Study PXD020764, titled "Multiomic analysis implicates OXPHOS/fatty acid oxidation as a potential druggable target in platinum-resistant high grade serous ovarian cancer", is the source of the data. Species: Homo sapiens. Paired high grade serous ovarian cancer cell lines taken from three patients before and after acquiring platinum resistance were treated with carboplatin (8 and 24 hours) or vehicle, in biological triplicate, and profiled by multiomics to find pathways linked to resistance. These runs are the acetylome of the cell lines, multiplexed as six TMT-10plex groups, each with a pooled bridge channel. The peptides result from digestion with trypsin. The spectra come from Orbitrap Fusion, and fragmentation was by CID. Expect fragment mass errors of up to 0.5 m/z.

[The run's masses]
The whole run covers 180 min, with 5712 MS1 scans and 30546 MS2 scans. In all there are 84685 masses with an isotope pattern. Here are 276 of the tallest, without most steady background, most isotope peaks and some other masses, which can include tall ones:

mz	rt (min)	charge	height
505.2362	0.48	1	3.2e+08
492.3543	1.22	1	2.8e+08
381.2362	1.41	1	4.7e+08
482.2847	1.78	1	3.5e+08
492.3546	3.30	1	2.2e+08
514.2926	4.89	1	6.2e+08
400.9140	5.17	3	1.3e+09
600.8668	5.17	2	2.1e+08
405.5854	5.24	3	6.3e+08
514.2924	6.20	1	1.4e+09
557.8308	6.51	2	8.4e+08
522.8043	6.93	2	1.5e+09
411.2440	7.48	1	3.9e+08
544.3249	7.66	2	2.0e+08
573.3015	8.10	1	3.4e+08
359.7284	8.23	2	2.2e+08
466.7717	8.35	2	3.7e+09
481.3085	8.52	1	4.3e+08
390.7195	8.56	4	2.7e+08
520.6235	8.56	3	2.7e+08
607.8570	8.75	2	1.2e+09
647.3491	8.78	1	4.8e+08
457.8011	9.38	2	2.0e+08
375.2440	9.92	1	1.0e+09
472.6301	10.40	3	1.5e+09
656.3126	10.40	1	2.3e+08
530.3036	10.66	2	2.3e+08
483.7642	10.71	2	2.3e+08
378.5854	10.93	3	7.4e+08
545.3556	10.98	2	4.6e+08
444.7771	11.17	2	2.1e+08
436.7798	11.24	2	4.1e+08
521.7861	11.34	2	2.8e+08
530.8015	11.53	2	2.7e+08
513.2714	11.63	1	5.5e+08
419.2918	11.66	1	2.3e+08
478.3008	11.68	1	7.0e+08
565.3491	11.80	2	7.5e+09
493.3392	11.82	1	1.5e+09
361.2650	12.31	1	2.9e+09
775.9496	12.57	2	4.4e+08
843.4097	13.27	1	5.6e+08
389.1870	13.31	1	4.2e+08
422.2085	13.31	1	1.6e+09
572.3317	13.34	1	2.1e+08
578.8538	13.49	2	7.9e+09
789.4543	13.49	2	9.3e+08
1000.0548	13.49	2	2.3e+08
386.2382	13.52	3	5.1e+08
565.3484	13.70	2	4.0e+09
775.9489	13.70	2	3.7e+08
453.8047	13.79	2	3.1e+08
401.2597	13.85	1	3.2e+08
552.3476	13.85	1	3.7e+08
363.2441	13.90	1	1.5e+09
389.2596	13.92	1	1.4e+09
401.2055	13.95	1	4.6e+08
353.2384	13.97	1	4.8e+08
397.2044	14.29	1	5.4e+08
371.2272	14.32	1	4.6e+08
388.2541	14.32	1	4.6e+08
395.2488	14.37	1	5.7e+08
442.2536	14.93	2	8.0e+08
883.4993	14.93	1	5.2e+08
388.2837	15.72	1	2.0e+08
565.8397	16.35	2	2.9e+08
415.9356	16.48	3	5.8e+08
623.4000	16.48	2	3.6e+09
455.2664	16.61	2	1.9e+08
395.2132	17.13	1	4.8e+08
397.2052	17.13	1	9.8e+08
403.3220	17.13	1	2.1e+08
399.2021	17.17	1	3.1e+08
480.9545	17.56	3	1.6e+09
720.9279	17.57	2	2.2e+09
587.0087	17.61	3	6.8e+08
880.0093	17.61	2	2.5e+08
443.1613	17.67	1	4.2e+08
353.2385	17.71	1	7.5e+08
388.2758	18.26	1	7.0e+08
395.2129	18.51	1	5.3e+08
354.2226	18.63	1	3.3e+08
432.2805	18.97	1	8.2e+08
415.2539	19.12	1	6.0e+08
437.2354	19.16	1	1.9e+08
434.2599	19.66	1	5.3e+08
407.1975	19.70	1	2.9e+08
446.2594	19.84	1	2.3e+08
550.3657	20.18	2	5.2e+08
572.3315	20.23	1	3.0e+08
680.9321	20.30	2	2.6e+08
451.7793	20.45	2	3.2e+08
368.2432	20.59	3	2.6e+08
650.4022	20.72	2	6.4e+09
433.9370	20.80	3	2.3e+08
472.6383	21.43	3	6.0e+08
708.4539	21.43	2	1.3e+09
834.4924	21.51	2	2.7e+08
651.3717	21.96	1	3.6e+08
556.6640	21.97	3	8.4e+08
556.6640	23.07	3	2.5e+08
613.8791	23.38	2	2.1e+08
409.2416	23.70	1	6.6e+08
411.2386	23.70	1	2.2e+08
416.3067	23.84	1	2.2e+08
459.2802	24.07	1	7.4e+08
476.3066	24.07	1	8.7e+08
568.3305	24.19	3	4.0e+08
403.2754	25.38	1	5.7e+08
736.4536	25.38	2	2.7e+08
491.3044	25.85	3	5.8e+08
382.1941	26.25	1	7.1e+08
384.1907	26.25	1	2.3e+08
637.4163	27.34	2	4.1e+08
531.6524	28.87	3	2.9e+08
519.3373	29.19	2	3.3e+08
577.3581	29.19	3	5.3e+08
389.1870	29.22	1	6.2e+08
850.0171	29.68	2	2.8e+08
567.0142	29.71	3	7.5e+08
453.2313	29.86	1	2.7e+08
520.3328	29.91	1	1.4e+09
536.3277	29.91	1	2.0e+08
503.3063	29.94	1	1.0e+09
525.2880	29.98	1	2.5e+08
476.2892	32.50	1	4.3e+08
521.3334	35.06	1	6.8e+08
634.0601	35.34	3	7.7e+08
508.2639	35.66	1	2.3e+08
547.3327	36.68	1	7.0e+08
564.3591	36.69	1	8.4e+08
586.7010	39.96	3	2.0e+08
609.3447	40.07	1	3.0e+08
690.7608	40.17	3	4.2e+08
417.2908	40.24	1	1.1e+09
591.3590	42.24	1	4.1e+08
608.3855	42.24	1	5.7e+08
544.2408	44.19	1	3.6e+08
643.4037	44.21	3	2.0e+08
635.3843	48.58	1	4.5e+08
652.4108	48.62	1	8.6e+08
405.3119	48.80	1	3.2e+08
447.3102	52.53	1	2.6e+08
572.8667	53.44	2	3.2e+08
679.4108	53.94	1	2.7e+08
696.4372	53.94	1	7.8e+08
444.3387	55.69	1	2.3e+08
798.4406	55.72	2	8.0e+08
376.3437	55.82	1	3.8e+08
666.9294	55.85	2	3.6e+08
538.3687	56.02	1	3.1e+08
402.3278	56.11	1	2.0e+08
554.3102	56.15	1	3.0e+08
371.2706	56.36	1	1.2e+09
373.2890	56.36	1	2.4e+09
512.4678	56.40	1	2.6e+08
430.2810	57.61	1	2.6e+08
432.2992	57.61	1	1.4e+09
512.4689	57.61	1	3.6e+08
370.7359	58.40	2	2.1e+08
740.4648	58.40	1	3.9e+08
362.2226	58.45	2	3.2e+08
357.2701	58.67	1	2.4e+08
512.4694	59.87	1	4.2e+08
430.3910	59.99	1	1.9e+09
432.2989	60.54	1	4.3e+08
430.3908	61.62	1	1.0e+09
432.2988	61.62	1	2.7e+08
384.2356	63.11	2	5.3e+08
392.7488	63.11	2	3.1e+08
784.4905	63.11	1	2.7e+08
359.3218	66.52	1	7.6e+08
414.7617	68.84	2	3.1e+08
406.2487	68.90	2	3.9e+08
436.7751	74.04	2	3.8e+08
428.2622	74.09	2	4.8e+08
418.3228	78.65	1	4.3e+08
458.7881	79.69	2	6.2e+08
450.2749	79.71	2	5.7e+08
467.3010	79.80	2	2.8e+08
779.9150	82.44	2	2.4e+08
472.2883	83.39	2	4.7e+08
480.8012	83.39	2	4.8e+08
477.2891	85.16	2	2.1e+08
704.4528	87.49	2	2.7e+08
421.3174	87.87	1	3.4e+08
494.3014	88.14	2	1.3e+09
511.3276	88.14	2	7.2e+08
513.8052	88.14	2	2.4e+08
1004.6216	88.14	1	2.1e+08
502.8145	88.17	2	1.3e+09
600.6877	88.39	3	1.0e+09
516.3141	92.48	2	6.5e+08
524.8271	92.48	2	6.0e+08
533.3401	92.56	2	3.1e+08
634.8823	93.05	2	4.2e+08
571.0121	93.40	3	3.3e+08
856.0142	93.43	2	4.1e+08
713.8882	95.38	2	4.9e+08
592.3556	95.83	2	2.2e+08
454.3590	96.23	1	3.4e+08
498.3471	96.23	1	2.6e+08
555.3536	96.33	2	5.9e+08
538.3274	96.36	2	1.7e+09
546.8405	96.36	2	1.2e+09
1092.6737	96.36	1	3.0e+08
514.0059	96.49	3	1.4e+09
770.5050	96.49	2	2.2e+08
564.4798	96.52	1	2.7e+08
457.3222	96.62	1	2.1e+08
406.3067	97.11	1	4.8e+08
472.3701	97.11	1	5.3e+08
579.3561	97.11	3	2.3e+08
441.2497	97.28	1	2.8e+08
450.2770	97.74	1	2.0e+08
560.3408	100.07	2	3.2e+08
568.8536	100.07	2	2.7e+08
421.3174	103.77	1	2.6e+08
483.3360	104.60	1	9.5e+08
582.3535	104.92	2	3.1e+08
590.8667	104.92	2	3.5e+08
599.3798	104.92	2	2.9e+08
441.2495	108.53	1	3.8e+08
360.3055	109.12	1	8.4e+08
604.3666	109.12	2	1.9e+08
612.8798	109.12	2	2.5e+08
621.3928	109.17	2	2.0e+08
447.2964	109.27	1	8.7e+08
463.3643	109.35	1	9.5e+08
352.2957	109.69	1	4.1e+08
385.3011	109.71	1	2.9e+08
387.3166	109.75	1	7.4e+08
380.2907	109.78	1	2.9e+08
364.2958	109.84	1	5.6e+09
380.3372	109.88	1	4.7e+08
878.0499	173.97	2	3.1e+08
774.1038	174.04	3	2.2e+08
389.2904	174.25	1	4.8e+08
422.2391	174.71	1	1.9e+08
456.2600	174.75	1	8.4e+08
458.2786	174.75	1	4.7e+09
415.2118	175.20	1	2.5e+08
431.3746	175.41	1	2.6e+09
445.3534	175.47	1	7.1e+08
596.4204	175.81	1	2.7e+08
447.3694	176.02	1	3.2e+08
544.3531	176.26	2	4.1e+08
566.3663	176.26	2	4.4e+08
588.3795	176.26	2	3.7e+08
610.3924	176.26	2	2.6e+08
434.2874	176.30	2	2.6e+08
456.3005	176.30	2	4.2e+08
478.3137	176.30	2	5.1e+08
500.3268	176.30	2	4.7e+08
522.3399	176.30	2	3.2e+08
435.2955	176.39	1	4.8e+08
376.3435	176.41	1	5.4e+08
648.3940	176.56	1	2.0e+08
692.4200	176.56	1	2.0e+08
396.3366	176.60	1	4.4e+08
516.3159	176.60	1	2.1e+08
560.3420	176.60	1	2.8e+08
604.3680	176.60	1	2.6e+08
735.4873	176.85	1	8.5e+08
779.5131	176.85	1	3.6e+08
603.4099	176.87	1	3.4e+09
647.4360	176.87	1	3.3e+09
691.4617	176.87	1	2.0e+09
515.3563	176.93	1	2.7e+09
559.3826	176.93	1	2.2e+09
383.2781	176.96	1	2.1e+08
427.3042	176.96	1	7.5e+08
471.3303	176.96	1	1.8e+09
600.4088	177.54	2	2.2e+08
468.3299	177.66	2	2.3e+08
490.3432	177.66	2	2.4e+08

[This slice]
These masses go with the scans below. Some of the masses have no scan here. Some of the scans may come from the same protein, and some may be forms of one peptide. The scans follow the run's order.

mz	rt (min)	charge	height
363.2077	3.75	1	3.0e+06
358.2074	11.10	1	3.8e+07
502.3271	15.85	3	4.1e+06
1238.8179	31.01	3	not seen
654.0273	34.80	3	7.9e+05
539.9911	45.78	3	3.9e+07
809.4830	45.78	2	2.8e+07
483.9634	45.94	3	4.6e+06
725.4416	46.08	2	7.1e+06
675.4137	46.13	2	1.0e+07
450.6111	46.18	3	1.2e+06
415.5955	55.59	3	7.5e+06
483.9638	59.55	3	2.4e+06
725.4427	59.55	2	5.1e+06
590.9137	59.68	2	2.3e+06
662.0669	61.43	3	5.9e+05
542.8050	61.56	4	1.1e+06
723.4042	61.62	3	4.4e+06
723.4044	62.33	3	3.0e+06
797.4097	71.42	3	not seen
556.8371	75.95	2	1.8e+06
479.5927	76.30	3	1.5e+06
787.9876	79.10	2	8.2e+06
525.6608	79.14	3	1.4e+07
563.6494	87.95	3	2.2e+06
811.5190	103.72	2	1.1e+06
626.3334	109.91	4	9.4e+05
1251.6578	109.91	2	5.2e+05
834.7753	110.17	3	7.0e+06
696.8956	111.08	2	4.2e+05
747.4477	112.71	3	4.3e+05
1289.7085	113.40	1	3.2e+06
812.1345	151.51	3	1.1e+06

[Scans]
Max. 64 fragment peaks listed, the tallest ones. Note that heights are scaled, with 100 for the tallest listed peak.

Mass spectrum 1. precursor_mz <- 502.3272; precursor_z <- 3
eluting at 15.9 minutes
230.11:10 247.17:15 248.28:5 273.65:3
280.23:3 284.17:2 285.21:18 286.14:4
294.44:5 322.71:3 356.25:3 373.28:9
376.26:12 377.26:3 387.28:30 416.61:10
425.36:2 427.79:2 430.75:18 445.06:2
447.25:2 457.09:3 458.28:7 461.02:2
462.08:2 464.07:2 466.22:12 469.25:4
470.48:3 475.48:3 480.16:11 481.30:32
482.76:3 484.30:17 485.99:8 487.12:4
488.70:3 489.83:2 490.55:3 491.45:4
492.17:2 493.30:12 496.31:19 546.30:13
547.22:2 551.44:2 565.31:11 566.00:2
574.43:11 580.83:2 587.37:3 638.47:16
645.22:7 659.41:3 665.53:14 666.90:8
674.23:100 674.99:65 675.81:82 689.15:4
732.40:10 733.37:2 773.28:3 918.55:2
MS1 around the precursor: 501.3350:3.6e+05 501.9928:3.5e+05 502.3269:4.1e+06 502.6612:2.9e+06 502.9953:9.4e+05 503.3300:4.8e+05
What each peak is: {"y1": 376.26, "y2": 546.30, "y4": 732.40, "y6": 918.55, "b1": 587.37, "b3": 773.28, "b3++": 387.28, "b4++": 430.75, "b5++": 480.16, "b6++": 565.31, "prec-H2O+++": 496.31, "y1 13C": 377.26, "y2 13C": 547.22, "y4 13C": 733.37}
Top candidate: [TMT6plex]-K[TMT6plex]GESVK[Acetyl]K[TMT6plex]
Reliability: 0.98
Source protein: Poly(rC)-binding protein 2 (PCBP2, Q15366)

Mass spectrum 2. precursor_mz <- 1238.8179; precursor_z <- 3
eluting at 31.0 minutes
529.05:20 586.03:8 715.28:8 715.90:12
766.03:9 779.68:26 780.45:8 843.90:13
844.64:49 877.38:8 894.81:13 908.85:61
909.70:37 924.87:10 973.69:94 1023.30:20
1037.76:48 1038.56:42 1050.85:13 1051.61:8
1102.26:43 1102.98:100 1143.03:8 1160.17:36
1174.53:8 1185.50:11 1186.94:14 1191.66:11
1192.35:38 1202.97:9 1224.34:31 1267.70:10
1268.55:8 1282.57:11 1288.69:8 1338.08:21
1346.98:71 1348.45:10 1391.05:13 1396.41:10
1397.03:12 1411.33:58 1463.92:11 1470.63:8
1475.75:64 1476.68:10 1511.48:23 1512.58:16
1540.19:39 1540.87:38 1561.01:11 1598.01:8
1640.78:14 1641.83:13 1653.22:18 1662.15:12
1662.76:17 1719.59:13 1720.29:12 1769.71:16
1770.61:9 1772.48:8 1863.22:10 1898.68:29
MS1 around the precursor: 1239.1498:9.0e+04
What each peak is: {"y8": 1023.30, "y11": 1396.41, "y12": 1511.48, "y13": 1640.78, "y14": 1769.71, "y15": 1898.68, "b5++": 529.05, "b8++": 715.28, "b10++": 844.64, "b11++": 908.85, "b12++": 973.69, "b13++": 1037.76, "b14++": 1102.98, "b15++": 1160.17, "b16++": 1224.34, "b18++": 1346.98, "b19++": 1411.33, "b20++": 1475.75, "b21++": 1540.19, "b22++": 1598.01, "b23++": 1662.15, "b24++": 1719.59, "b23-H2O++": 1653.22, "y12 13C": 1512.58, "y13 13C": 1641.83, "y14 13C": 1770.61}
Top candidate: [TMT6plex]-K[TMT6plex]NEPEDEEEEEEEEDEDEEEEDEDEE
Reliability: 0.99
Source protein: High mobility group protein B2 (HMGB2, P26583)

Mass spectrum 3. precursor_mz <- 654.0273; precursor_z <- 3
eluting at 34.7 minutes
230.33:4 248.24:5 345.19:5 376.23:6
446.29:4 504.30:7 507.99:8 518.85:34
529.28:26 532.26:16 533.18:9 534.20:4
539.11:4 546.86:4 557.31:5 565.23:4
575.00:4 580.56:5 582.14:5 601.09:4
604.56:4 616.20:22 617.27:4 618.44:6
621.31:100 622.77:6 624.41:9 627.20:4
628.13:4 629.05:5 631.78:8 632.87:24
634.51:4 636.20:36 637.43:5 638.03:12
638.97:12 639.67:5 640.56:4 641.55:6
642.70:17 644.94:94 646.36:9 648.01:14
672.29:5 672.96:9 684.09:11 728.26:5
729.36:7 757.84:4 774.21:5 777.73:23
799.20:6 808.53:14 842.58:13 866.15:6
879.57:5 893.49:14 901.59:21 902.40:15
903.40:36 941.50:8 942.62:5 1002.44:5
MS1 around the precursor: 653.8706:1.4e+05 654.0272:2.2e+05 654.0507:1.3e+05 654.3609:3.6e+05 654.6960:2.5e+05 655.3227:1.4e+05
What each peak is: {"y5": 616.20, "y9++": 529.28, "y13++": 757.84, "b2": 446.29, "b4": 646.36, "b5": 774.21, "b6": 903.40, "b7": 1002.44, "b10++": 672.96, "b14++": 893.49, "y14++ or b13++": 808.53, "prec-H2O+++": 648.01, "y5 13C": 617.27}
Top candidate: [TMT6plex]-DTSIQEVVSRPSSK[Acetyl]R
Reliability: 0.99
Source protein: MAP7 domain-containing protein 3 (MAP7D3, Q8IWC1)

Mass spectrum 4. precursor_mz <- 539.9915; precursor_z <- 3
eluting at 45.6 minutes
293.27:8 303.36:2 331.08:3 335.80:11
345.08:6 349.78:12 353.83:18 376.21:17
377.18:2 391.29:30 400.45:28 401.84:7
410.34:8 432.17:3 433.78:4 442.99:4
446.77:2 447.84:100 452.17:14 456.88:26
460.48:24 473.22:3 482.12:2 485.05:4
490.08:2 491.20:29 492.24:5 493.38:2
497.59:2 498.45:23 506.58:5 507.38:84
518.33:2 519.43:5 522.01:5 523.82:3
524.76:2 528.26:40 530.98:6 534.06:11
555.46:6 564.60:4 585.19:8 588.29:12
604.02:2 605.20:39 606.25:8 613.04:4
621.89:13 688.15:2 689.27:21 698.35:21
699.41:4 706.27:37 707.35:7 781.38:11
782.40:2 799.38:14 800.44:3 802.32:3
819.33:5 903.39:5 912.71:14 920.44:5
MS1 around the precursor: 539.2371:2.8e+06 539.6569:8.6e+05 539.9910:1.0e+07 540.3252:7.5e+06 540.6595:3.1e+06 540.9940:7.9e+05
What each peak is: {"y1": 376.21, "y2": 491.20, "y3": 605.20, "y4": 706.27, "y4++": 353.83, "y5": 819.33, "y5++": 410.34, "y6": 920.44, "y6++": 460.48, "b3": 585.19, "b3++": 293.27, "b4": 698.35, "b4++": 349.78, "b5": 799.38, "b5++": 400.45, "b6++": 456.88, "b7++": 507.38, "b9++": 621.89, "y2-H2O": 473.22, "y3-NH3": 588.29, "y4-NH3": 689.27, "b5-H2O": 781.38, "b5-H2O++": 391.29, "b6-H2O++": 447.84, "b7-H2O++": 498.45, "y6-NH3++ or y6-H2O++": 452.17, "prec-H2O+++": 534.06, "y1 13C": 377.18, "y2 13C": 492.24, "y3 13C": 606.25, "b4 13C": 699.41, "y4 13C": 707.35, "b5 13C": 800.44}
Top candidate: [TMT6plex]-ANK[Acetyl]ITITNDK[TMT6plex]
Reliability: 0.99
Source protein: Heat shock 70 kDa protein 1A (HSPA1A, P0DMV8) (or a close relative)

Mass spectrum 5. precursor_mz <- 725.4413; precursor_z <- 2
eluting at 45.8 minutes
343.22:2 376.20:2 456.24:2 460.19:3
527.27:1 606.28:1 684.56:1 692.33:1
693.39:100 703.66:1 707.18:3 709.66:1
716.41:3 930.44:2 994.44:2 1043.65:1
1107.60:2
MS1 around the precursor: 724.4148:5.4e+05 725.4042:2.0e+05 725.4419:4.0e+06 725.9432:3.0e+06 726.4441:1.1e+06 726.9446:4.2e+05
What each peak is: {"y1": 376.20, "y3": 606.28, "b1": 343.22, "b2": 456.24, "b3": 527.27, "prec-H2O++": 716.41}
Top candidate: [TMT6plex]-LIAM[Oxidation]K[Acetyl]TEK[TMT6plex]
Reliability: 0.90
Source protein: Nuclear receptor coactivator 2 (NCOA2, Q15596)

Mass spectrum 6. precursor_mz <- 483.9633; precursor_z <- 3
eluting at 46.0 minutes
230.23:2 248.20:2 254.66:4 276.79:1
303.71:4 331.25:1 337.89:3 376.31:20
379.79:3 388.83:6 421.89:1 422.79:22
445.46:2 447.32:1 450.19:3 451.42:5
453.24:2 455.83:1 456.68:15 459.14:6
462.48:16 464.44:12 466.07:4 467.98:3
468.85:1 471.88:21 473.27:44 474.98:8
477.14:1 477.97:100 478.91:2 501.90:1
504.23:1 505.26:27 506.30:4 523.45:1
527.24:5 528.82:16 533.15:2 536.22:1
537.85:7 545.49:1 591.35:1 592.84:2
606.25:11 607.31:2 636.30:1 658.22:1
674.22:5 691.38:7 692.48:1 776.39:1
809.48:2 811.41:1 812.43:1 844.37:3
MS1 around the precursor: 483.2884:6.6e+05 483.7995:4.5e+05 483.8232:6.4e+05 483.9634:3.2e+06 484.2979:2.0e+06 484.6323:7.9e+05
Same neutral mass as scan 5, at another charge and at about the same time. Shared peaks include that scan's b3, y1 and y3.
What each peak is: {"y1": 376.31, "y2": 505.26, "y3": 606.25, "y3++": 303.71, "y4++": 388.83, "y5++": 462.48, "b3": 527.24, "b4": 674.22, "b4++": 337.89, "b5": 844.37, "b5++": 422.79, "b6++": 473.27, "b7++": 537.85, "y5-H2O++": 453.24, "b6-H2O++": 464.44, "b7-H2O++": 528.82, "prec-H2O+++": 477.97, "y2 13C": 506.30, "y3 13C": 607.31}
Top candidate: [TMT6plex]-LIAM[Oxidation]K[Acetyl]TEK[TMT6plex]
Reliability: 0.99
Source protein: Nuclear receptor coactivator 2 (NCOA2, Q15596)

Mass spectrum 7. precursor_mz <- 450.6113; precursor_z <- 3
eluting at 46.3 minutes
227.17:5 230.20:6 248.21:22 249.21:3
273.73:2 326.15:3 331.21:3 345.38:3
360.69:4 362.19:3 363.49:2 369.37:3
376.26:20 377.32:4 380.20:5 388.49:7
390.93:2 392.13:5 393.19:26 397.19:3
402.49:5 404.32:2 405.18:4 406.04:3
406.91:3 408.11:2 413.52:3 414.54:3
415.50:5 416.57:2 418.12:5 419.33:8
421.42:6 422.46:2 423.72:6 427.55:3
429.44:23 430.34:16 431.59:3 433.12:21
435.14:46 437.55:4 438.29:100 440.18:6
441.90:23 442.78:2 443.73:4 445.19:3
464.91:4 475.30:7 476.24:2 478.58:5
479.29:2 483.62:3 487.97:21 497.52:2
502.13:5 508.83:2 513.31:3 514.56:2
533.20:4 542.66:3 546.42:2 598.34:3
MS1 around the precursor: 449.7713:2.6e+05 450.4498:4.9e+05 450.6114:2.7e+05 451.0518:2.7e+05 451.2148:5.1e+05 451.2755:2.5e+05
What each peak is: {"y1": 376.26, "y2": 475.30, "y3": 546.42, "b6++": 438.29, "b7++": 487.97, "y6-H2O++": 393.19, "b6-H2O++": 429.44, "y1 13C": 377.32, "y2 13C": 476.24}
Top candidate: [TMT6plex]-K[Acetyl]FAADAVK[TMT6plex]
Reliability: 0.90
Source protein: Transaldolase (TALDO1, P37837)

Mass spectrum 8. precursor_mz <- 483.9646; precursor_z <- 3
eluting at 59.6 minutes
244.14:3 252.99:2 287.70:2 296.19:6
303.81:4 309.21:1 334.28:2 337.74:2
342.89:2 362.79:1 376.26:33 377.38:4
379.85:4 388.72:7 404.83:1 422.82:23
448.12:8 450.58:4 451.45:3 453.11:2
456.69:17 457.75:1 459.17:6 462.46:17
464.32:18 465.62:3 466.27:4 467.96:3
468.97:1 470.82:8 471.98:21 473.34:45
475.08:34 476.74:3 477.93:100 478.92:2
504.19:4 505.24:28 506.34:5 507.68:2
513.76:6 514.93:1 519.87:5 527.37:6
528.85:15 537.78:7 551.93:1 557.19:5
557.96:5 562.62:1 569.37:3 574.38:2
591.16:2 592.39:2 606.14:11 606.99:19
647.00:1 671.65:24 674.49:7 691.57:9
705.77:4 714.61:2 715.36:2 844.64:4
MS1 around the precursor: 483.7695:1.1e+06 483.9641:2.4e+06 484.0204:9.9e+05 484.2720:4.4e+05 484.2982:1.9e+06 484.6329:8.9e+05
Same precursor as scan 6, but 14 min later. Shared peaks include that scan's b5++, b6++, b7++, y1, y2, y3, y4++ and y5++.
What each peak is: {"y1": 376.26, "y2": 505.24, "y3": 606.14, "y4++": 388.72, "y5++": 462.46, "b3": 527.37, "b4": 674.49, "b5": 844.64, "b5++": 422.82, "b6++": 473.34, "b7++": 537.78, "b6-H2O++": 464.32, "b7-H2O++": 528.85, "prec-H2O+++": 477.93, "y1 13C": 377.38, "y2 13C": 506.34}
Top candidate: [TMT6plex]-LIAM[Oxidation]K[Acetyl]TEK[TMT6plex]
Reliability: 0.99
Source protein: Nuclear receptor coactivator 2 (NCOA2, Q15596)

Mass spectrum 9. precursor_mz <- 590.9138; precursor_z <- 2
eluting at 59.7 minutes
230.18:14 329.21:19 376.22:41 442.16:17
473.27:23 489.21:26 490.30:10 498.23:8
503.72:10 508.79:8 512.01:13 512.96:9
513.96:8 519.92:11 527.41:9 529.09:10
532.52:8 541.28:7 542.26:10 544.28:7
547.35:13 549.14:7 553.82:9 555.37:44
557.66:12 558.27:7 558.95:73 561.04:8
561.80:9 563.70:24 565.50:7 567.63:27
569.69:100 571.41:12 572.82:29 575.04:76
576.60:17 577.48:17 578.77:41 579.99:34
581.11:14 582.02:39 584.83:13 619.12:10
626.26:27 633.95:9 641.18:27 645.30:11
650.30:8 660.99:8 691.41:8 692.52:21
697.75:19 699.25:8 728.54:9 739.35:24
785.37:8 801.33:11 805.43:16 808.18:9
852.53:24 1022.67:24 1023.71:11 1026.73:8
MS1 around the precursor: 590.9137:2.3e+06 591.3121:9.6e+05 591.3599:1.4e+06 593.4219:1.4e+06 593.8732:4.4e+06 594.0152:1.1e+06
What each peak is: none made
Top candidate: not identified

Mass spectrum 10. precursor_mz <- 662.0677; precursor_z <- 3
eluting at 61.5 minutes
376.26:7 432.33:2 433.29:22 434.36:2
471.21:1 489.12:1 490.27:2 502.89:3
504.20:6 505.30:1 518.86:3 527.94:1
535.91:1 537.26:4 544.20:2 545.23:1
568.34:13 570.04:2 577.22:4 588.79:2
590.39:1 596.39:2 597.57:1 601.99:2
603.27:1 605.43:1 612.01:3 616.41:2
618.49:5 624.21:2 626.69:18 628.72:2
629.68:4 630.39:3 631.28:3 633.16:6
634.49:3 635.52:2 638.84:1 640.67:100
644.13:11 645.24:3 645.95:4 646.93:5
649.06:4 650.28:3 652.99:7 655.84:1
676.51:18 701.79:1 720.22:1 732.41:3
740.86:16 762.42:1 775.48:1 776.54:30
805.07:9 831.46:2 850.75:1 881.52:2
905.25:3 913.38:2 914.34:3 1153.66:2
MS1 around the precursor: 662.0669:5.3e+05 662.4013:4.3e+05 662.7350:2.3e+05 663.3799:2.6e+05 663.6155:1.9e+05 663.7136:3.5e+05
What each peak is: {"y1": 376.26, "y2": 433.29, "y3": 504.20, "y5": 732.41, "y6": 831.46, "b3": 568.34, "b8": 1153.66, "b8++": 577.22, "b9++": 626.69, "b10++": 676.51, "b11++": 740.86, "b12++": 776.54, "b13++ or y13-H2O++": 805.07, "y2 13C": 434.36, "y3 13C": 505.30}
Top candidate: [TMT6plex]-QLPSQK[Acetyl]TVVVEAGK[TMT6plex]
Reliability: 0.99
Source protein: TOX high mobility group box family member 4 (TOX4, O94842)

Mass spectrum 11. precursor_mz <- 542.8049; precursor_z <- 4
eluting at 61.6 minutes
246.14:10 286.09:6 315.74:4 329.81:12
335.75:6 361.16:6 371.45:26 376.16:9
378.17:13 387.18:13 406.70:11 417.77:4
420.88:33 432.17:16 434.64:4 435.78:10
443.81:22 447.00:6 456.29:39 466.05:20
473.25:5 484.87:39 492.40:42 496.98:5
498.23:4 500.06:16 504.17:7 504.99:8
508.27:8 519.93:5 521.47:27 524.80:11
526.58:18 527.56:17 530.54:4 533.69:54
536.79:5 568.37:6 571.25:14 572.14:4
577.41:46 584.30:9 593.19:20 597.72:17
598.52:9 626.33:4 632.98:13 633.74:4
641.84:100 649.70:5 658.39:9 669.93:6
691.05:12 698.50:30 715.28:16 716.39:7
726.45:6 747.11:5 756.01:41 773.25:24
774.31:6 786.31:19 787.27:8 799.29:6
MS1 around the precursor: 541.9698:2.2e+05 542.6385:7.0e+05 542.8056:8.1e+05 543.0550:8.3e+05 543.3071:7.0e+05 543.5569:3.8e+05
What each peak is: {"y1": 376.16, "y5++": 435.78, "y6++": 492.40, "y7++": 577.41, "y8++": 641.84, "y9++": 698.50, "y9+++": 466.05, "y10++": 756.01, "y11++": 799.29, "b3": 500.06, "b4": 571.25, "b5": 658.39, "b6": 773.25, "b7++": 443.81, "b8++": 508.27, "b9++": 593.19, "b10++": 649.70, "y4-H2O": 715.28, "b4 13C": 572.14, "b6 13C": 774.31}
Top candidate: [TMT6plex]-AAQASDLEK[Acetyl]IHLDEK[TMT6plex]
Reliability: 0.99
Source protein: Transaldolase (TALDO1, P37837)

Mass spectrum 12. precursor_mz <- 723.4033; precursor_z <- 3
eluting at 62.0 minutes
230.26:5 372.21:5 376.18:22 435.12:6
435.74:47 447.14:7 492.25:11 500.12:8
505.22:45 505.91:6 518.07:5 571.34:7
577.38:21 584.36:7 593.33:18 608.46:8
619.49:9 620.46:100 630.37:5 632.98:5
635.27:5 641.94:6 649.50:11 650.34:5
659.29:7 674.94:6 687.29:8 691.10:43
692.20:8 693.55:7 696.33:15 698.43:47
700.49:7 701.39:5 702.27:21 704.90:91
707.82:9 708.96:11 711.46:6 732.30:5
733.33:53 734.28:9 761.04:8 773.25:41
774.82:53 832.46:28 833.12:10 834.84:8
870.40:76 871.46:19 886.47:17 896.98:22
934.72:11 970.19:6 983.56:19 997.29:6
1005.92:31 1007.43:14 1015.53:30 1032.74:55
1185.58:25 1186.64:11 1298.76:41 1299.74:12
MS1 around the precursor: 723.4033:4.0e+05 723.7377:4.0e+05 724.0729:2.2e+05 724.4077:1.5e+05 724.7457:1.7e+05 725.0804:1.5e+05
The same neutral mass as scan 11, at another charge and at about the same time. Recurring here: that scan's b6, b9++, y1, y5++, y6++, y7++, y8++ and y9++.
What each peak is: {"y1": 376.18, "y2": 505.22, "y3": 620.46, "y4": 733.33, "y5": 870.40, "y5++": 435.74, "y6": 983.56, "y6++": 492.25, "y7++": 577.38, "y8++": 641.94, "y9++": 698.43, "y12++": 834.84, "y14++": 934.72, "b2": 372.21, "b3": 500.12, "b4": 571.34, "b6": 773.25, "b7": 886.47, "b8": 1015.53, "b9": 1185.58, "b9++": 593.33, "b10": 1298.76, "b12++": 774.82, "b13++": 832.46, "b14++": 896.98, "y8-H2O++": 632.98, "b9-H2O++": 584.36, "a5": 630.37, "y4 13C": 734.28, "y5 13C": 871.46, "b9 13C": 1186.64, "b10 13C": 1299.74}
Top candidate: [TMT6plex]-AAQASDLEK[Acetyl]IHLDEK[TMT6plex]
Reliability: 0.99
Source protein: Transaldolase (TALDO1, P37837)

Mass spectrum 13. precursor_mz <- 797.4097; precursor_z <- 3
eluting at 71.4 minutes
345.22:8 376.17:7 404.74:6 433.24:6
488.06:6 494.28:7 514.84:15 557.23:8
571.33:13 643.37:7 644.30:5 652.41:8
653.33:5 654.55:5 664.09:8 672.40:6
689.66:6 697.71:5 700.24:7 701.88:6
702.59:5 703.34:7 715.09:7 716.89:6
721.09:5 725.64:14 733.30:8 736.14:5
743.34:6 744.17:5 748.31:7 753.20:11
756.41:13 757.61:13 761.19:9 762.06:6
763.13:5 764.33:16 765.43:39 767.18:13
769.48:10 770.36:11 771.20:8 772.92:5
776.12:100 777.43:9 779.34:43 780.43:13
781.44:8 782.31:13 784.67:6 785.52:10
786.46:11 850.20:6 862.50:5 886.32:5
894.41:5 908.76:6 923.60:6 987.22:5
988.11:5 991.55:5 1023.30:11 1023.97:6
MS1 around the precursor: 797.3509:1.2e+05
What each peak is: {"y7": 703.34, "y9++": 494.28, "b7++": 514.84, "b8++": 571.33, "y18++ or b16++": 1023.30}
Top candidate: [TMT6plex]-DVHNIYGLYVHM[Oxidation]ATADGLR
Reliability: 0.90
Source protein: Neutral alpha-glucosidase AB (GANAB, Q14697)

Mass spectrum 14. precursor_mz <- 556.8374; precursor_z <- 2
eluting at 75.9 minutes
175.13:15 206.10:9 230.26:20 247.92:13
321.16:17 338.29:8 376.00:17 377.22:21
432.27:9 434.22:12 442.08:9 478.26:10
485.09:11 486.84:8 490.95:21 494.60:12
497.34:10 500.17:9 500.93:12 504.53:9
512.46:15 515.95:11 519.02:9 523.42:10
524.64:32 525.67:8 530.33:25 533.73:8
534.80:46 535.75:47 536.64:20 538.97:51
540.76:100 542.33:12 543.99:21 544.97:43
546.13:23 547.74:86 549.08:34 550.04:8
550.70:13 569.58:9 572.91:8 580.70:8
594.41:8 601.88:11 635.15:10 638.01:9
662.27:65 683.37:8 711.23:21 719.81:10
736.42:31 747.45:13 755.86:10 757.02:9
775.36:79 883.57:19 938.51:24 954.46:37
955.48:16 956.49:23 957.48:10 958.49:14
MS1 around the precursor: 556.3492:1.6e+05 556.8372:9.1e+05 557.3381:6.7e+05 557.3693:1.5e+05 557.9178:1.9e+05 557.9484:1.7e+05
What each peak is: {"y1": 175.13, "y2": 338.29, "y5": 635.15, "y6": 736.42, "b1": 377.22, "b2": 478.26, "b3": 549.08, "b4": 662.27, "b5": 775.36, "b6": 938.51, "y2-NH3": 321.16, "y3-NH3": 434.22, "prec-H2O++": 547.74, "b3 13C": 550.04}
Top candidate: [TMT6plex]-FTAILYR
Reliability: 0.99
Source protein: MAP7 domain-containing protein 3 (MAP7D3, Q8IWC1)

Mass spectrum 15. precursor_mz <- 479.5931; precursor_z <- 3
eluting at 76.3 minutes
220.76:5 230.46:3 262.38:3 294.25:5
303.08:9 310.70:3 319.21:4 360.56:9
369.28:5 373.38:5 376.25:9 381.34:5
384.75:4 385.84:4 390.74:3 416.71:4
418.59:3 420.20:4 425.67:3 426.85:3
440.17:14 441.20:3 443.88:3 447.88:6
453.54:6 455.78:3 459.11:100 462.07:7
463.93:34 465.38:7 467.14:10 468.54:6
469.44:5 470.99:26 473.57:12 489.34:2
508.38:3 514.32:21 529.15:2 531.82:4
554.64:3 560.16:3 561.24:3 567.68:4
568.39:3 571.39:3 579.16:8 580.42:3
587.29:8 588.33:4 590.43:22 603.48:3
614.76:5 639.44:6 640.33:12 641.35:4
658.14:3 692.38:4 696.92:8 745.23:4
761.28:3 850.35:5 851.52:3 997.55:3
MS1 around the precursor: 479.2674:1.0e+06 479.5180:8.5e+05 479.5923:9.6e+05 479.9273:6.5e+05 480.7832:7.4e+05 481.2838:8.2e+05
What each peak is: {"y3": 303.08, "y4": 440.17, "y5": 587.29, "y5++": 294.25, "y7": 745.23, "b2": 579.16, "b3": 692.38, "b5": 850.35, "b5++": 425.67, "b6": 997.55, "b7++": 567.68, "b2-H2O": 561.24, "prec-H2O+++": 473.57, "y4 13C": 441.20, "y5 13C": 588.33, "b5 13C": 851.52}
Top candidate: [TMT6plex]-WYLSAFHAGR
Reliability: 0.99
Source protein: Oxysterol-binding protein-related protein 9 (OSBPL9, Q96SU4)

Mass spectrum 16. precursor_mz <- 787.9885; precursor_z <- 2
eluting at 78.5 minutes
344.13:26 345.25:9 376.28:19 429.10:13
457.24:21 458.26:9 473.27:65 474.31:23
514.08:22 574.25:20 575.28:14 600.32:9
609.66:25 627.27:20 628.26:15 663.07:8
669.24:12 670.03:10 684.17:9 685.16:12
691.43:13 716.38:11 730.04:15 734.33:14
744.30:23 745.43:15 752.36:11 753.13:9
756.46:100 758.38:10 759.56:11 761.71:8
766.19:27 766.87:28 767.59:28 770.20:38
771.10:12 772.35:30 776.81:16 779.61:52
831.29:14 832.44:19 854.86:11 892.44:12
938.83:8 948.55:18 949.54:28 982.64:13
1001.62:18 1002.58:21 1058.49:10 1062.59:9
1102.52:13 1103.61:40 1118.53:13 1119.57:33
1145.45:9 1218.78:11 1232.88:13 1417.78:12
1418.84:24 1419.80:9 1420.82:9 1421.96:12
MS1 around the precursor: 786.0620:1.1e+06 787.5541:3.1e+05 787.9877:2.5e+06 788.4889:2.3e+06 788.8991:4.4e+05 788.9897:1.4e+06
What each peak is: {"y1": 376.28, "y2": 473.27, "y3": 574.25, "y4": 744.30, "y6": 948.55, "y8": 1118.53, "b1": 344.13, "b2": 457.24, "b3": 514.08, "b4": 627.27, "b5": 684.17, "b6": 831.29, "b7": 1001.62, "b8": 1102.52, "a2": 429.10, "y2 13C": 474.31}
Top candidate: [TMT6plex]-NIGLGFK[Acetyl]TPK[TMT6plex]
Reliability: 0.99
Source protein: Small ribosomal subunit protein uS17 (RPS11, P62280)

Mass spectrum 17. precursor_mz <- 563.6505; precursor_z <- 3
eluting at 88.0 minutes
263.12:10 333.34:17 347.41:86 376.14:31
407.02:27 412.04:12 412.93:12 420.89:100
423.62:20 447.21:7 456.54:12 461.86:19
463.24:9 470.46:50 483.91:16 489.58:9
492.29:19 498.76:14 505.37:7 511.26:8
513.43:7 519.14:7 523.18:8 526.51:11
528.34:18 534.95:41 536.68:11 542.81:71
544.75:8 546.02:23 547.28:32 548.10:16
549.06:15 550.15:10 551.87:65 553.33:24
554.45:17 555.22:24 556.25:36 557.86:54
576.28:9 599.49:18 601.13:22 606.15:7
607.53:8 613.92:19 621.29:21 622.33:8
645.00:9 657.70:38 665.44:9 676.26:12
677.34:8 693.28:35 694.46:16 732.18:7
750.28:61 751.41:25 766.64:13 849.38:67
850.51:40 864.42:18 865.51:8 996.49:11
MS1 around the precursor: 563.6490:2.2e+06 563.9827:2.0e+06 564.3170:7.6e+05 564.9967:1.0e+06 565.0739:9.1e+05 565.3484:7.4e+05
What each peak is: {"y3": 492.29, "y4": 621.29, "y5": 750.28, "y5++": 376.14, "y6": 849.38, "y7": 996.49, "y7++": 498.76, "b3": 556.25, "b4": 693.28, "b4++": 347.41, "b5++": 420.89, "b6++": 470.46, "b7++": 534.95, "b8++": 599.49, "a3": 528.34, "prec-H2O+++": 557.86, "y4 13C": 622.33, "b4 13C": 694.46, "y5 13C": 751.41, "y6 13C": 850.51}
Top candidate: [TMT6plex]-LVNHFVEEFK[Acetyl]R
Reliability: 0.95
Source protein: Heat shock 70 kDa protein 1A (HSPA1A, P0DMV8)

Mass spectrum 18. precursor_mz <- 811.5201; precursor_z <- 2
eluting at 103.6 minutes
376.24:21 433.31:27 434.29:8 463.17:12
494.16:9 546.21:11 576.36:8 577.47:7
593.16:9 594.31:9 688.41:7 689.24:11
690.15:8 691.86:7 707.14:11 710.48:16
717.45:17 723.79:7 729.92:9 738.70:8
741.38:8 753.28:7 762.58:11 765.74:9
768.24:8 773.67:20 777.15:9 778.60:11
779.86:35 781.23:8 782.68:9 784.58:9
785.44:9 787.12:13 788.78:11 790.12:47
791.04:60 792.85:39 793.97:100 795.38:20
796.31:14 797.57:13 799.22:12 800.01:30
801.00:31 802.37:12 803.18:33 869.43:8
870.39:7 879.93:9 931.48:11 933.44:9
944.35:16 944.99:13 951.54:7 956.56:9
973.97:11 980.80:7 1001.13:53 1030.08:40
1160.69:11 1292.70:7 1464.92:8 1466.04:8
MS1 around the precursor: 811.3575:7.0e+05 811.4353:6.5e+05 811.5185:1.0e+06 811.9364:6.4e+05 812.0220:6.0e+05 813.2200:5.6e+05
What each peak is: {"y1": 376.24, "y2": 463.17, "y3": 576.36, "b2": 494.16, "b3": 593.16, "b5": 707.14, "b7": 933.44, "y5-NH3": 785.44, "y4 or b5-H2O": 689.24}
Top candidate: [TMT6plex]-TYVGGILLLSK[TMT6plex]
Reliability: 0.90
Source protein: Beta-1,4-galactosyltransferase 7 (B4GALT7, Q9UBV7)

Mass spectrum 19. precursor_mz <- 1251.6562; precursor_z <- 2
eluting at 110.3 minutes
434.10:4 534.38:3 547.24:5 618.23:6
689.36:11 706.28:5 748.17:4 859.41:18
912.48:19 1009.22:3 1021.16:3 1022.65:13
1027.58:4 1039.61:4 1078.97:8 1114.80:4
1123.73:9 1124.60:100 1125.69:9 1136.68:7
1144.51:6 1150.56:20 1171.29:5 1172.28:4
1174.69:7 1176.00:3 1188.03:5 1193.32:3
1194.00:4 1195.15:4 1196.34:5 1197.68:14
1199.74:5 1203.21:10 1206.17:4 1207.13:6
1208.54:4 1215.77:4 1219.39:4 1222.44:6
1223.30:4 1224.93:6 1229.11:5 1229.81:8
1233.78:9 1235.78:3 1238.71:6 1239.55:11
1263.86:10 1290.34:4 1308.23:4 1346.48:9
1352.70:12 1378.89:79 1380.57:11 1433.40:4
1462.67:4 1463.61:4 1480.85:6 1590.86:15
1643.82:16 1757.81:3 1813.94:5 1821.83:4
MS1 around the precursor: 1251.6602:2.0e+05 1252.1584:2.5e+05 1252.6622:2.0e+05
What each peak is: {"y3": 534.38, "y6": 912.48, "y7": 1027.58, "y8": 1124.60, "y9": 1239.55, "y10": 1352.70, "y11": 1480.85, "y12": 1643.82, "y13": 1813.94, "b2": 434.10, "b3": 547.24, "b4": 618.23, "b5": 689.36, "b6": 859.41, "b7": 1022.65, "b8": 1150.56, "b9": 1263.86, "b10": 1378.89, "b12": 1590.86, "b14": 1821.83, "y11-H2O": 1462.67, "a9": 1235.78, "y8 13C": 1125.69, "y11-H2O 13C": 1463.61}
Top candidate: [TMT6plex]-FGIAAK[Acetyl]YQIDPDAC[Carbamidomethyl]FSAK[TMT6plex]
Reliability: 0.99
Source protein: Non-selective voltage-gated ion channel VDAC1 (VDAC1, P21796)

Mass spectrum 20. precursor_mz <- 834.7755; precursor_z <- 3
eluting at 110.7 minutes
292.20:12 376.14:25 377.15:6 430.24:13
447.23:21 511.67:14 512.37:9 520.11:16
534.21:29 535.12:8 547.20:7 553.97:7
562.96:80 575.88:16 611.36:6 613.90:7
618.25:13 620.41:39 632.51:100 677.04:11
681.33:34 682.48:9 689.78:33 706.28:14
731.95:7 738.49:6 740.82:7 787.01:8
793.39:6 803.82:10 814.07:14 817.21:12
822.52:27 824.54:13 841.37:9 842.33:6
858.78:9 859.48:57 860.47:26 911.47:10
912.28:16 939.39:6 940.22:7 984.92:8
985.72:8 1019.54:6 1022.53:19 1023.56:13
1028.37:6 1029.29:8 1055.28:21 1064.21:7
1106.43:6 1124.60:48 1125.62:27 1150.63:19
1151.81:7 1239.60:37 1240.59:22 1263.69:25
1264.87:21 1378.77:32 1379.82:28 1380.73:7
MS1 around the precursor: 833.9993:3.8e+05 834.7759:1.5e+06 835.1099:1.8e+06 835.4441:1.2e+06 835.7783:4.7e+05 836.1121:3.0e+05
The same neutral mass as scan 19, in a different charge state and at about the same time. Shared peaks include scan 19's b7, b8, b9, b10, y3, y6, y8 and y9.
What each peak is: {"y1": 376.14, "y2": 447.23, "y3": 534.21, "y4": 681.33, "y5": 841.37, "y6": 912.28, "y8": 1124.60, "y8++": 562.96, "y9": 1239.60, "y9++": 620.41, "y10++": 677.04, "y11++": 740.82, "b3": 547.20, "b4": 618.25, "b6": 859.48, "b7": 1022.53, "b7++": 511.67, "b8": 1150.63, "b8++": 575.88, "b9": 1263.69, "b9++": 632.51, "b10": 1378.77, "b10++": 689.78, "b11++": 738.49, "b14++": 911.47, "b15++": 984.92, "b16++": 1028.37, "y8-H2O": 1106.43, "y9-H2O++": 611.36, "y11-H2O++": 731.95, "b12-H2O++": 787.01, "b16-H2O++": 1019.54, "b6++ or y2-NH3": 430.24, "y12++ or b13-H2O++": 822.52, "y3 13C": 535.12, "y4 13C": 682.48, "y5 13C": 842.33, "b6 13C": 860.47, "b7 13C": 1023.56, "y8 13C": 1125.62, "b8 13C": 1151.81, "y9 13C": 1240.59, "b9 13C": 1264.87, "b10 13C": 1379.82}
Top candidate: [TMT6plex]-FGIAAK[Acetyl]YQIDPDAC[Carbamidomethyl]FSAK[TMT6plex]
Reliability: 0.99
Source protein: Non-selective voltage-gated ion channel VDAC1 (VDAC1, P21796)

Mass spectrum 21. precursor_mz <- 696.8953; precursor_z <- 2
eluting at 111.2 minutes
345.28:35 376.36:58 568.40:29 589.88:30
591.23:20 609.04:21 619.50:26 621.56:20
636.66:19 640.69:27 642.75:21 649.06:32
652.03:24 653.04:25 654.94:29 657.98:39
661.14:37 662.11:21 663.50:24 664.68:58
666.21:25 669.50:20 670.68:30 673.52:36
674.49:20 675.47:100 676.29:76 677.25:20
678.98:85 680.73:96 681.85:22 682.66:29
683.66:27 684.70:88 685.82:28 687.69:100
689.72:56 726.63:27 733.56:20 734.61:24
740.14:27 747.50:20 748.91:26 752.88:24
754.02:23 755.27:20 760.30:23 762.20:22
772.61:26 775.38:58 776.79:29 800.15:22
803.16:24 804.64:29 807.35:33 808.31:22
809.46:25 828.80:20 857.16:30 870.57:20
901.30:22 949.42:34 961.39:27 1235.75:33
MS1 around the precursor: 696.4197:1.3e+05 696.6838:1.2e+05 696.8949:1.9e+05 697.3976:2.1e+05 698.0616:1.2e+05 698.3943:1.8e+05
What each peak is: {"y8": 949.42, "b1": 345.28, "b3": 591.23, "b5": 775.38, "b6": 961.39, "prec-H2O++": 687.69}
Top candidate: [TMT6plex]-DVFLAWVASR
Reliability: 0.90
Source protein: TOX high mobility group box family member 4 (TOX4, O94842)

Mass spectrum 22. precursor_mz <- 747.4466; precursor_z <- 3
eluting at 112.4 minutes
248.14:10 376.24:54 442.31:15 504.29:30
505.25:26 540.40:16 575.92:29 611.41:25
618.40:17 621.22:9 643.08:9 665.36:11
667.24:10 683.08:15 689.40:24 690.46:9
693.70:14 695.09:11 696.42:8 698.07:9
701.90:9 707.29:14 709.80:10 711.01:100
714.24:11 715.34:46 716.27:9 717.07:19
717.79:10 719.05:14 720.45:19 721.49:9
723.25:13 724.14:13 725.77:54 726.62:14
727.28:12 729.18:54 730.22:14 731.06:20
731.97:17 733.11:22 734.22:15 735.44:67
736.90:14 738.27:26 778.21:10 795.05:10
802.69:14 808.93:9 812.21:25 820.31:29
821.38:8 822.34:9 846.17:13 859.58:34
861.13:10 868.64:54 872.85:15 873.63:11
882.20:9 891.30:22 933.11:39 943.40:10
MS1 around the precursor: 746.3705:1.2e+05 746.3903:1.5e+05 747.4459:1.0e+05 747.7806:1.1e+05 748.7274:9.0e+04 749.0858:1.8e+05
What each peak is: {"y1": 376.24, "y3": 618.40, "y5": 820.31, "b2": 442.31, "b8++": 540.40, "b9++": 575.92, "b10++": 611.41, "b12++": 711.01, "b14++": 812.21, "b15++": 868.64, "b16++": 933.11, "b15-H2O++": 859.58, "y11++ or b12-H2O++": 701.90, "y5 13C": 821.38}
Top candidate: [TMT6plex]-LVPVLSAK[Acetyl]AAQASDLEK[TMT6plex]
Reliability: 0.99
Source protein: Transaldolase (TALDO1, P37837)

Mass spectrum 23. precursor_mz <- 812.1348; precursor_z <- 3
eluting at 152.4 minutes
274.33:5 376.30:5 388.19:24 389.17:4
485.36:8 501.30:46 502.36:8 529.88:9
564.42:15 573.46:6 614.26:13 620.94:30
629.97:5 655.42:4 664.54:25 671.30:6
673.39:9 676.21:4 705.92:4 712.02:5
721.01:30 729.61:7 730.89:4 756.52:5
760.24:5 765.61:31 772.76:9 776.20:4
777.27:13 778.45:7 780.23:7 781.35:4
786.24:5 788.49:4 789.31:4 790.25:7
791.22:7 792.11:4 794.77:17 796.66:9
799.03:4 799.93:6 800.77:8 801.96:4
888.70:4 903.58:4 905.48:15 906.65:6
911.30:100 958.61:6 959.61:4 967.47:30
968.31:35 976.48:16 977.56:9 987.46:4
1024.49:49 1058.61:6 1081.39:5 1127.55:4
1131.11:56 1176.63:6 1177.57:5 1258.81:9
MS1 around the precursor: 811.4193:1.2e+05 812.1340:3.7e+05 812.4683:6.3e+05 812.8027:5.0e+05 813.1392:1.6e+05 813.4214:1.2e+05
What each peak is: {"y2": 274.33, "y3": 388.19, "y4": 501.30, "y5": 614.26, "y6": 777.27, "y7": 905.48, "y8": 976.48, "y10": 1176.63, "b4": 671.30, "b8": 987.46, "b9": 1058.61, "b9++": 529.88, "b10++": 573.46, "b11": 1258.81, "b11++": 629.97, "b12++": 673.39, "b14++": 765.61, "b16++": 911.30, "b17++": 967.47, "b18++": 1024.49, "b20++": 1131.11, "b10-H2O": 1127.55, "b10-H2O++": 564.42, "b11-H2O++": 620.94, "b12-H2O++": 664.54, "b13-H2O++": 721.01, "y4 13C": 502.36, "y6 13C": 778.45, "y7 13C": 906.65, "y8 13C": 977.56, "y10 13C": 1177.57}
Top candidate: [TMT6plex]-QVTITGSAASISLAQYLINVR
Reliability: 0.99
Source protein: Poly(rC)-binding protein 2 (PCBP2, Q15366)

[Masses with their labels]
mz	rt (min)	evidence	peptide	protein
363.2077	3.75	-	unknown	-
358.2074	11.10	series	likely a PEG-type polymer or detergent, one of a series 44.026 Da apart in neutral mass	-
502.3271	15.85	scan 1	[TMT6plex]-K[TMT6plex]GESVK[Acetyl]K[TMT6plex]	PCBP2
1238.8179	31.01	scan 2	[TMT6plex]-K[TMT6plex]NEPEDEEEEEEEEDEDEEEEDEDEE	HMGB2
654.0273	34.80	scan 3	[TMT6plex]-DTSIQEVVSRPSSK[Acetyl]R	MAP7D3
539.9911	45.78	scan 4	[TMT6plex]-ANK[Acetyl]ITITNDK[TMT6plex]	HSPA1A (or a close relative)
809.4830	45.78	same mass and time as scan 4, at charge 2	[TMT6plex]-ANK[Acetyl]ITITNDK[TMT6plex]	HSPA1A (or a close relative)
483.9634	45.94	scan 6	[TMT6plex]-LIAM[Oxidation]K[Acetyl]TEK[TMT6plex]	NCOA2
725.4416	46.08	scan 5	[TMT6plex]-LIAM[Oxidation]K[Acetyl]TEK[TMT6plex]	NCOA2
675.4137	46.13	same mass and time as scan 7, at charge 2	[TMT6plex]-K[Acetyl]FAADAVK[TMT6plex]	TALDO1
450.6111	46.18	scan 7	[TMT6plex]-K[Acetyl]FAADAVK[TMT6plex]	TALDO1
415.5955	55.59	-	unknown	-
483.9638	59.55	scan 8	[TMT6plex]-LIAM[Oxidation]K[Acetyl]TEK[TMT6plex]	NCOA2
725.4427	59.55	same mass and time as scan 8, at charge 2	[TMT6plex]-LIAM[Oxidation]K[Acetyl]TEK[TMT6plex]	NCOA2
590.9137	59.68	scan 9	unknown	-
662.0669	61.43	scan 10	[TMT6plex]-QLPSQK[Acetyl]TVVVEAGK[TMT6plex]	TOX4
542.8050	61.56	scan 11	[TMT6plex]-AAQASDLEK[Acetyl]IHLDEK[TMT6plex]	TALDO1
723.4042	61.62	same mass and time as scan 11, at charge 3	[TMT6plex]-AAQASDLEK[Acetyl]IHLDEK[TMT6plex]	TALDO1
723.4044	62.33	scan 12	[TMT6plex]-AAQASDLEK[Acetyl]IHLDEK[TMT6plex]	TALDO1
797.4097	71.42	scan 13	[TMT6plex]-DVHNIYGLYVHM[Oxidation]ATADGLR	GANAB
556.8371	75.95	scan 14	[TMT6plex]-FTAILYR	MAP7D3
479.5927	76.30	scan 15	[TMT6plex]-WYLSAFHAGR	OSBPL9
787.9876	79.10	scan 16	[TMT6plex]-NIGLGFK[Acetyl]TPK[TMT6plex]	RPS11
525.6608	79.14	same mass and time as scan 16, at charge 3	[TMT6plex]-NIGLGFK[Acetyl]TPK[TMT6plex]	RPS11
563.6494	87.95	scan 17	[TMT6plex]-LVNHFVEEFK[Acetyl]R	HSPA1A
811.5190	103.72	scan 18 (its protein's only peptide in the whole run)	[TMT6plex]-TYVGGILLLSK[TMT6plex]	B4GALT7 (rests on one peptide)
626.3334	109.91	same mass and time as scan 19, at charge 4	[TMT6plex]-FGIAAK[Acetyl]YQIDPDAC[Carbamidomethyl]FSAK[TMT6plex]	VDAC1
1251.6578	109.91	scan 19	[TMT6plex]-FGIAAK[Acetyl]YQIDPDAC[Carbamidomethyl]FSAK[TMT6plex]	VDAC1
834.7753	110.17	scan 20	[TMT6plex]-FGIAAK[Acetyl]YQIDPDAC[Carbamidomethyl]FSAK[TMT6plex]	VDAC1
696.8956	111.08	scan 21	[TMT6plex]-DVFLAWVASR	TOX4
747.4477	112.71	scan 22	[TMT6plex]-LVPVLSAK[Acetyl]AAQASDLEK[TMT6plex]	TALDO1
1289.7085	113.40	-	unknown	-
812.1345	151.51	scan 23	[TMT6plex]-QVTITGSAASISLAQYLINVR	PCBP2

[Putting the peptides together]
- Scans 1 and 23: 2 peptides of Poly(rC)-binding protein 2 (PCBP2, Q15366). These scans cover residues 32-38 and 334-354 of its 365 residues.
- Scans 3 and 14: 2 peptides of MAP7 domain-containing protein 3 (MAP7D3, Q8IWC1). These scans cover residues 142-148 and 820-834 of its 876 residues.
- Scans 4 and 17: 2 peptides of Heat shock 70 kDa protein 1A (HSPA1A, P0DMV8). These scans cover residues 237-247 and 498-507 of its 641 residues. 1 of the peptides could also come from a close relative.
- Scans 7, 11, 12 and 22: 3 peptides of Transaldolase (TALDO1, P37837). These scans cover residues 270-292 and 314-321 of its 337 residues.
- Scans 10 and 21: 2 peptides of TOX high mobility group box family member 4 (TOX4, O94842). These scans cover residues 194-207 and 603-612 of its 621 residues.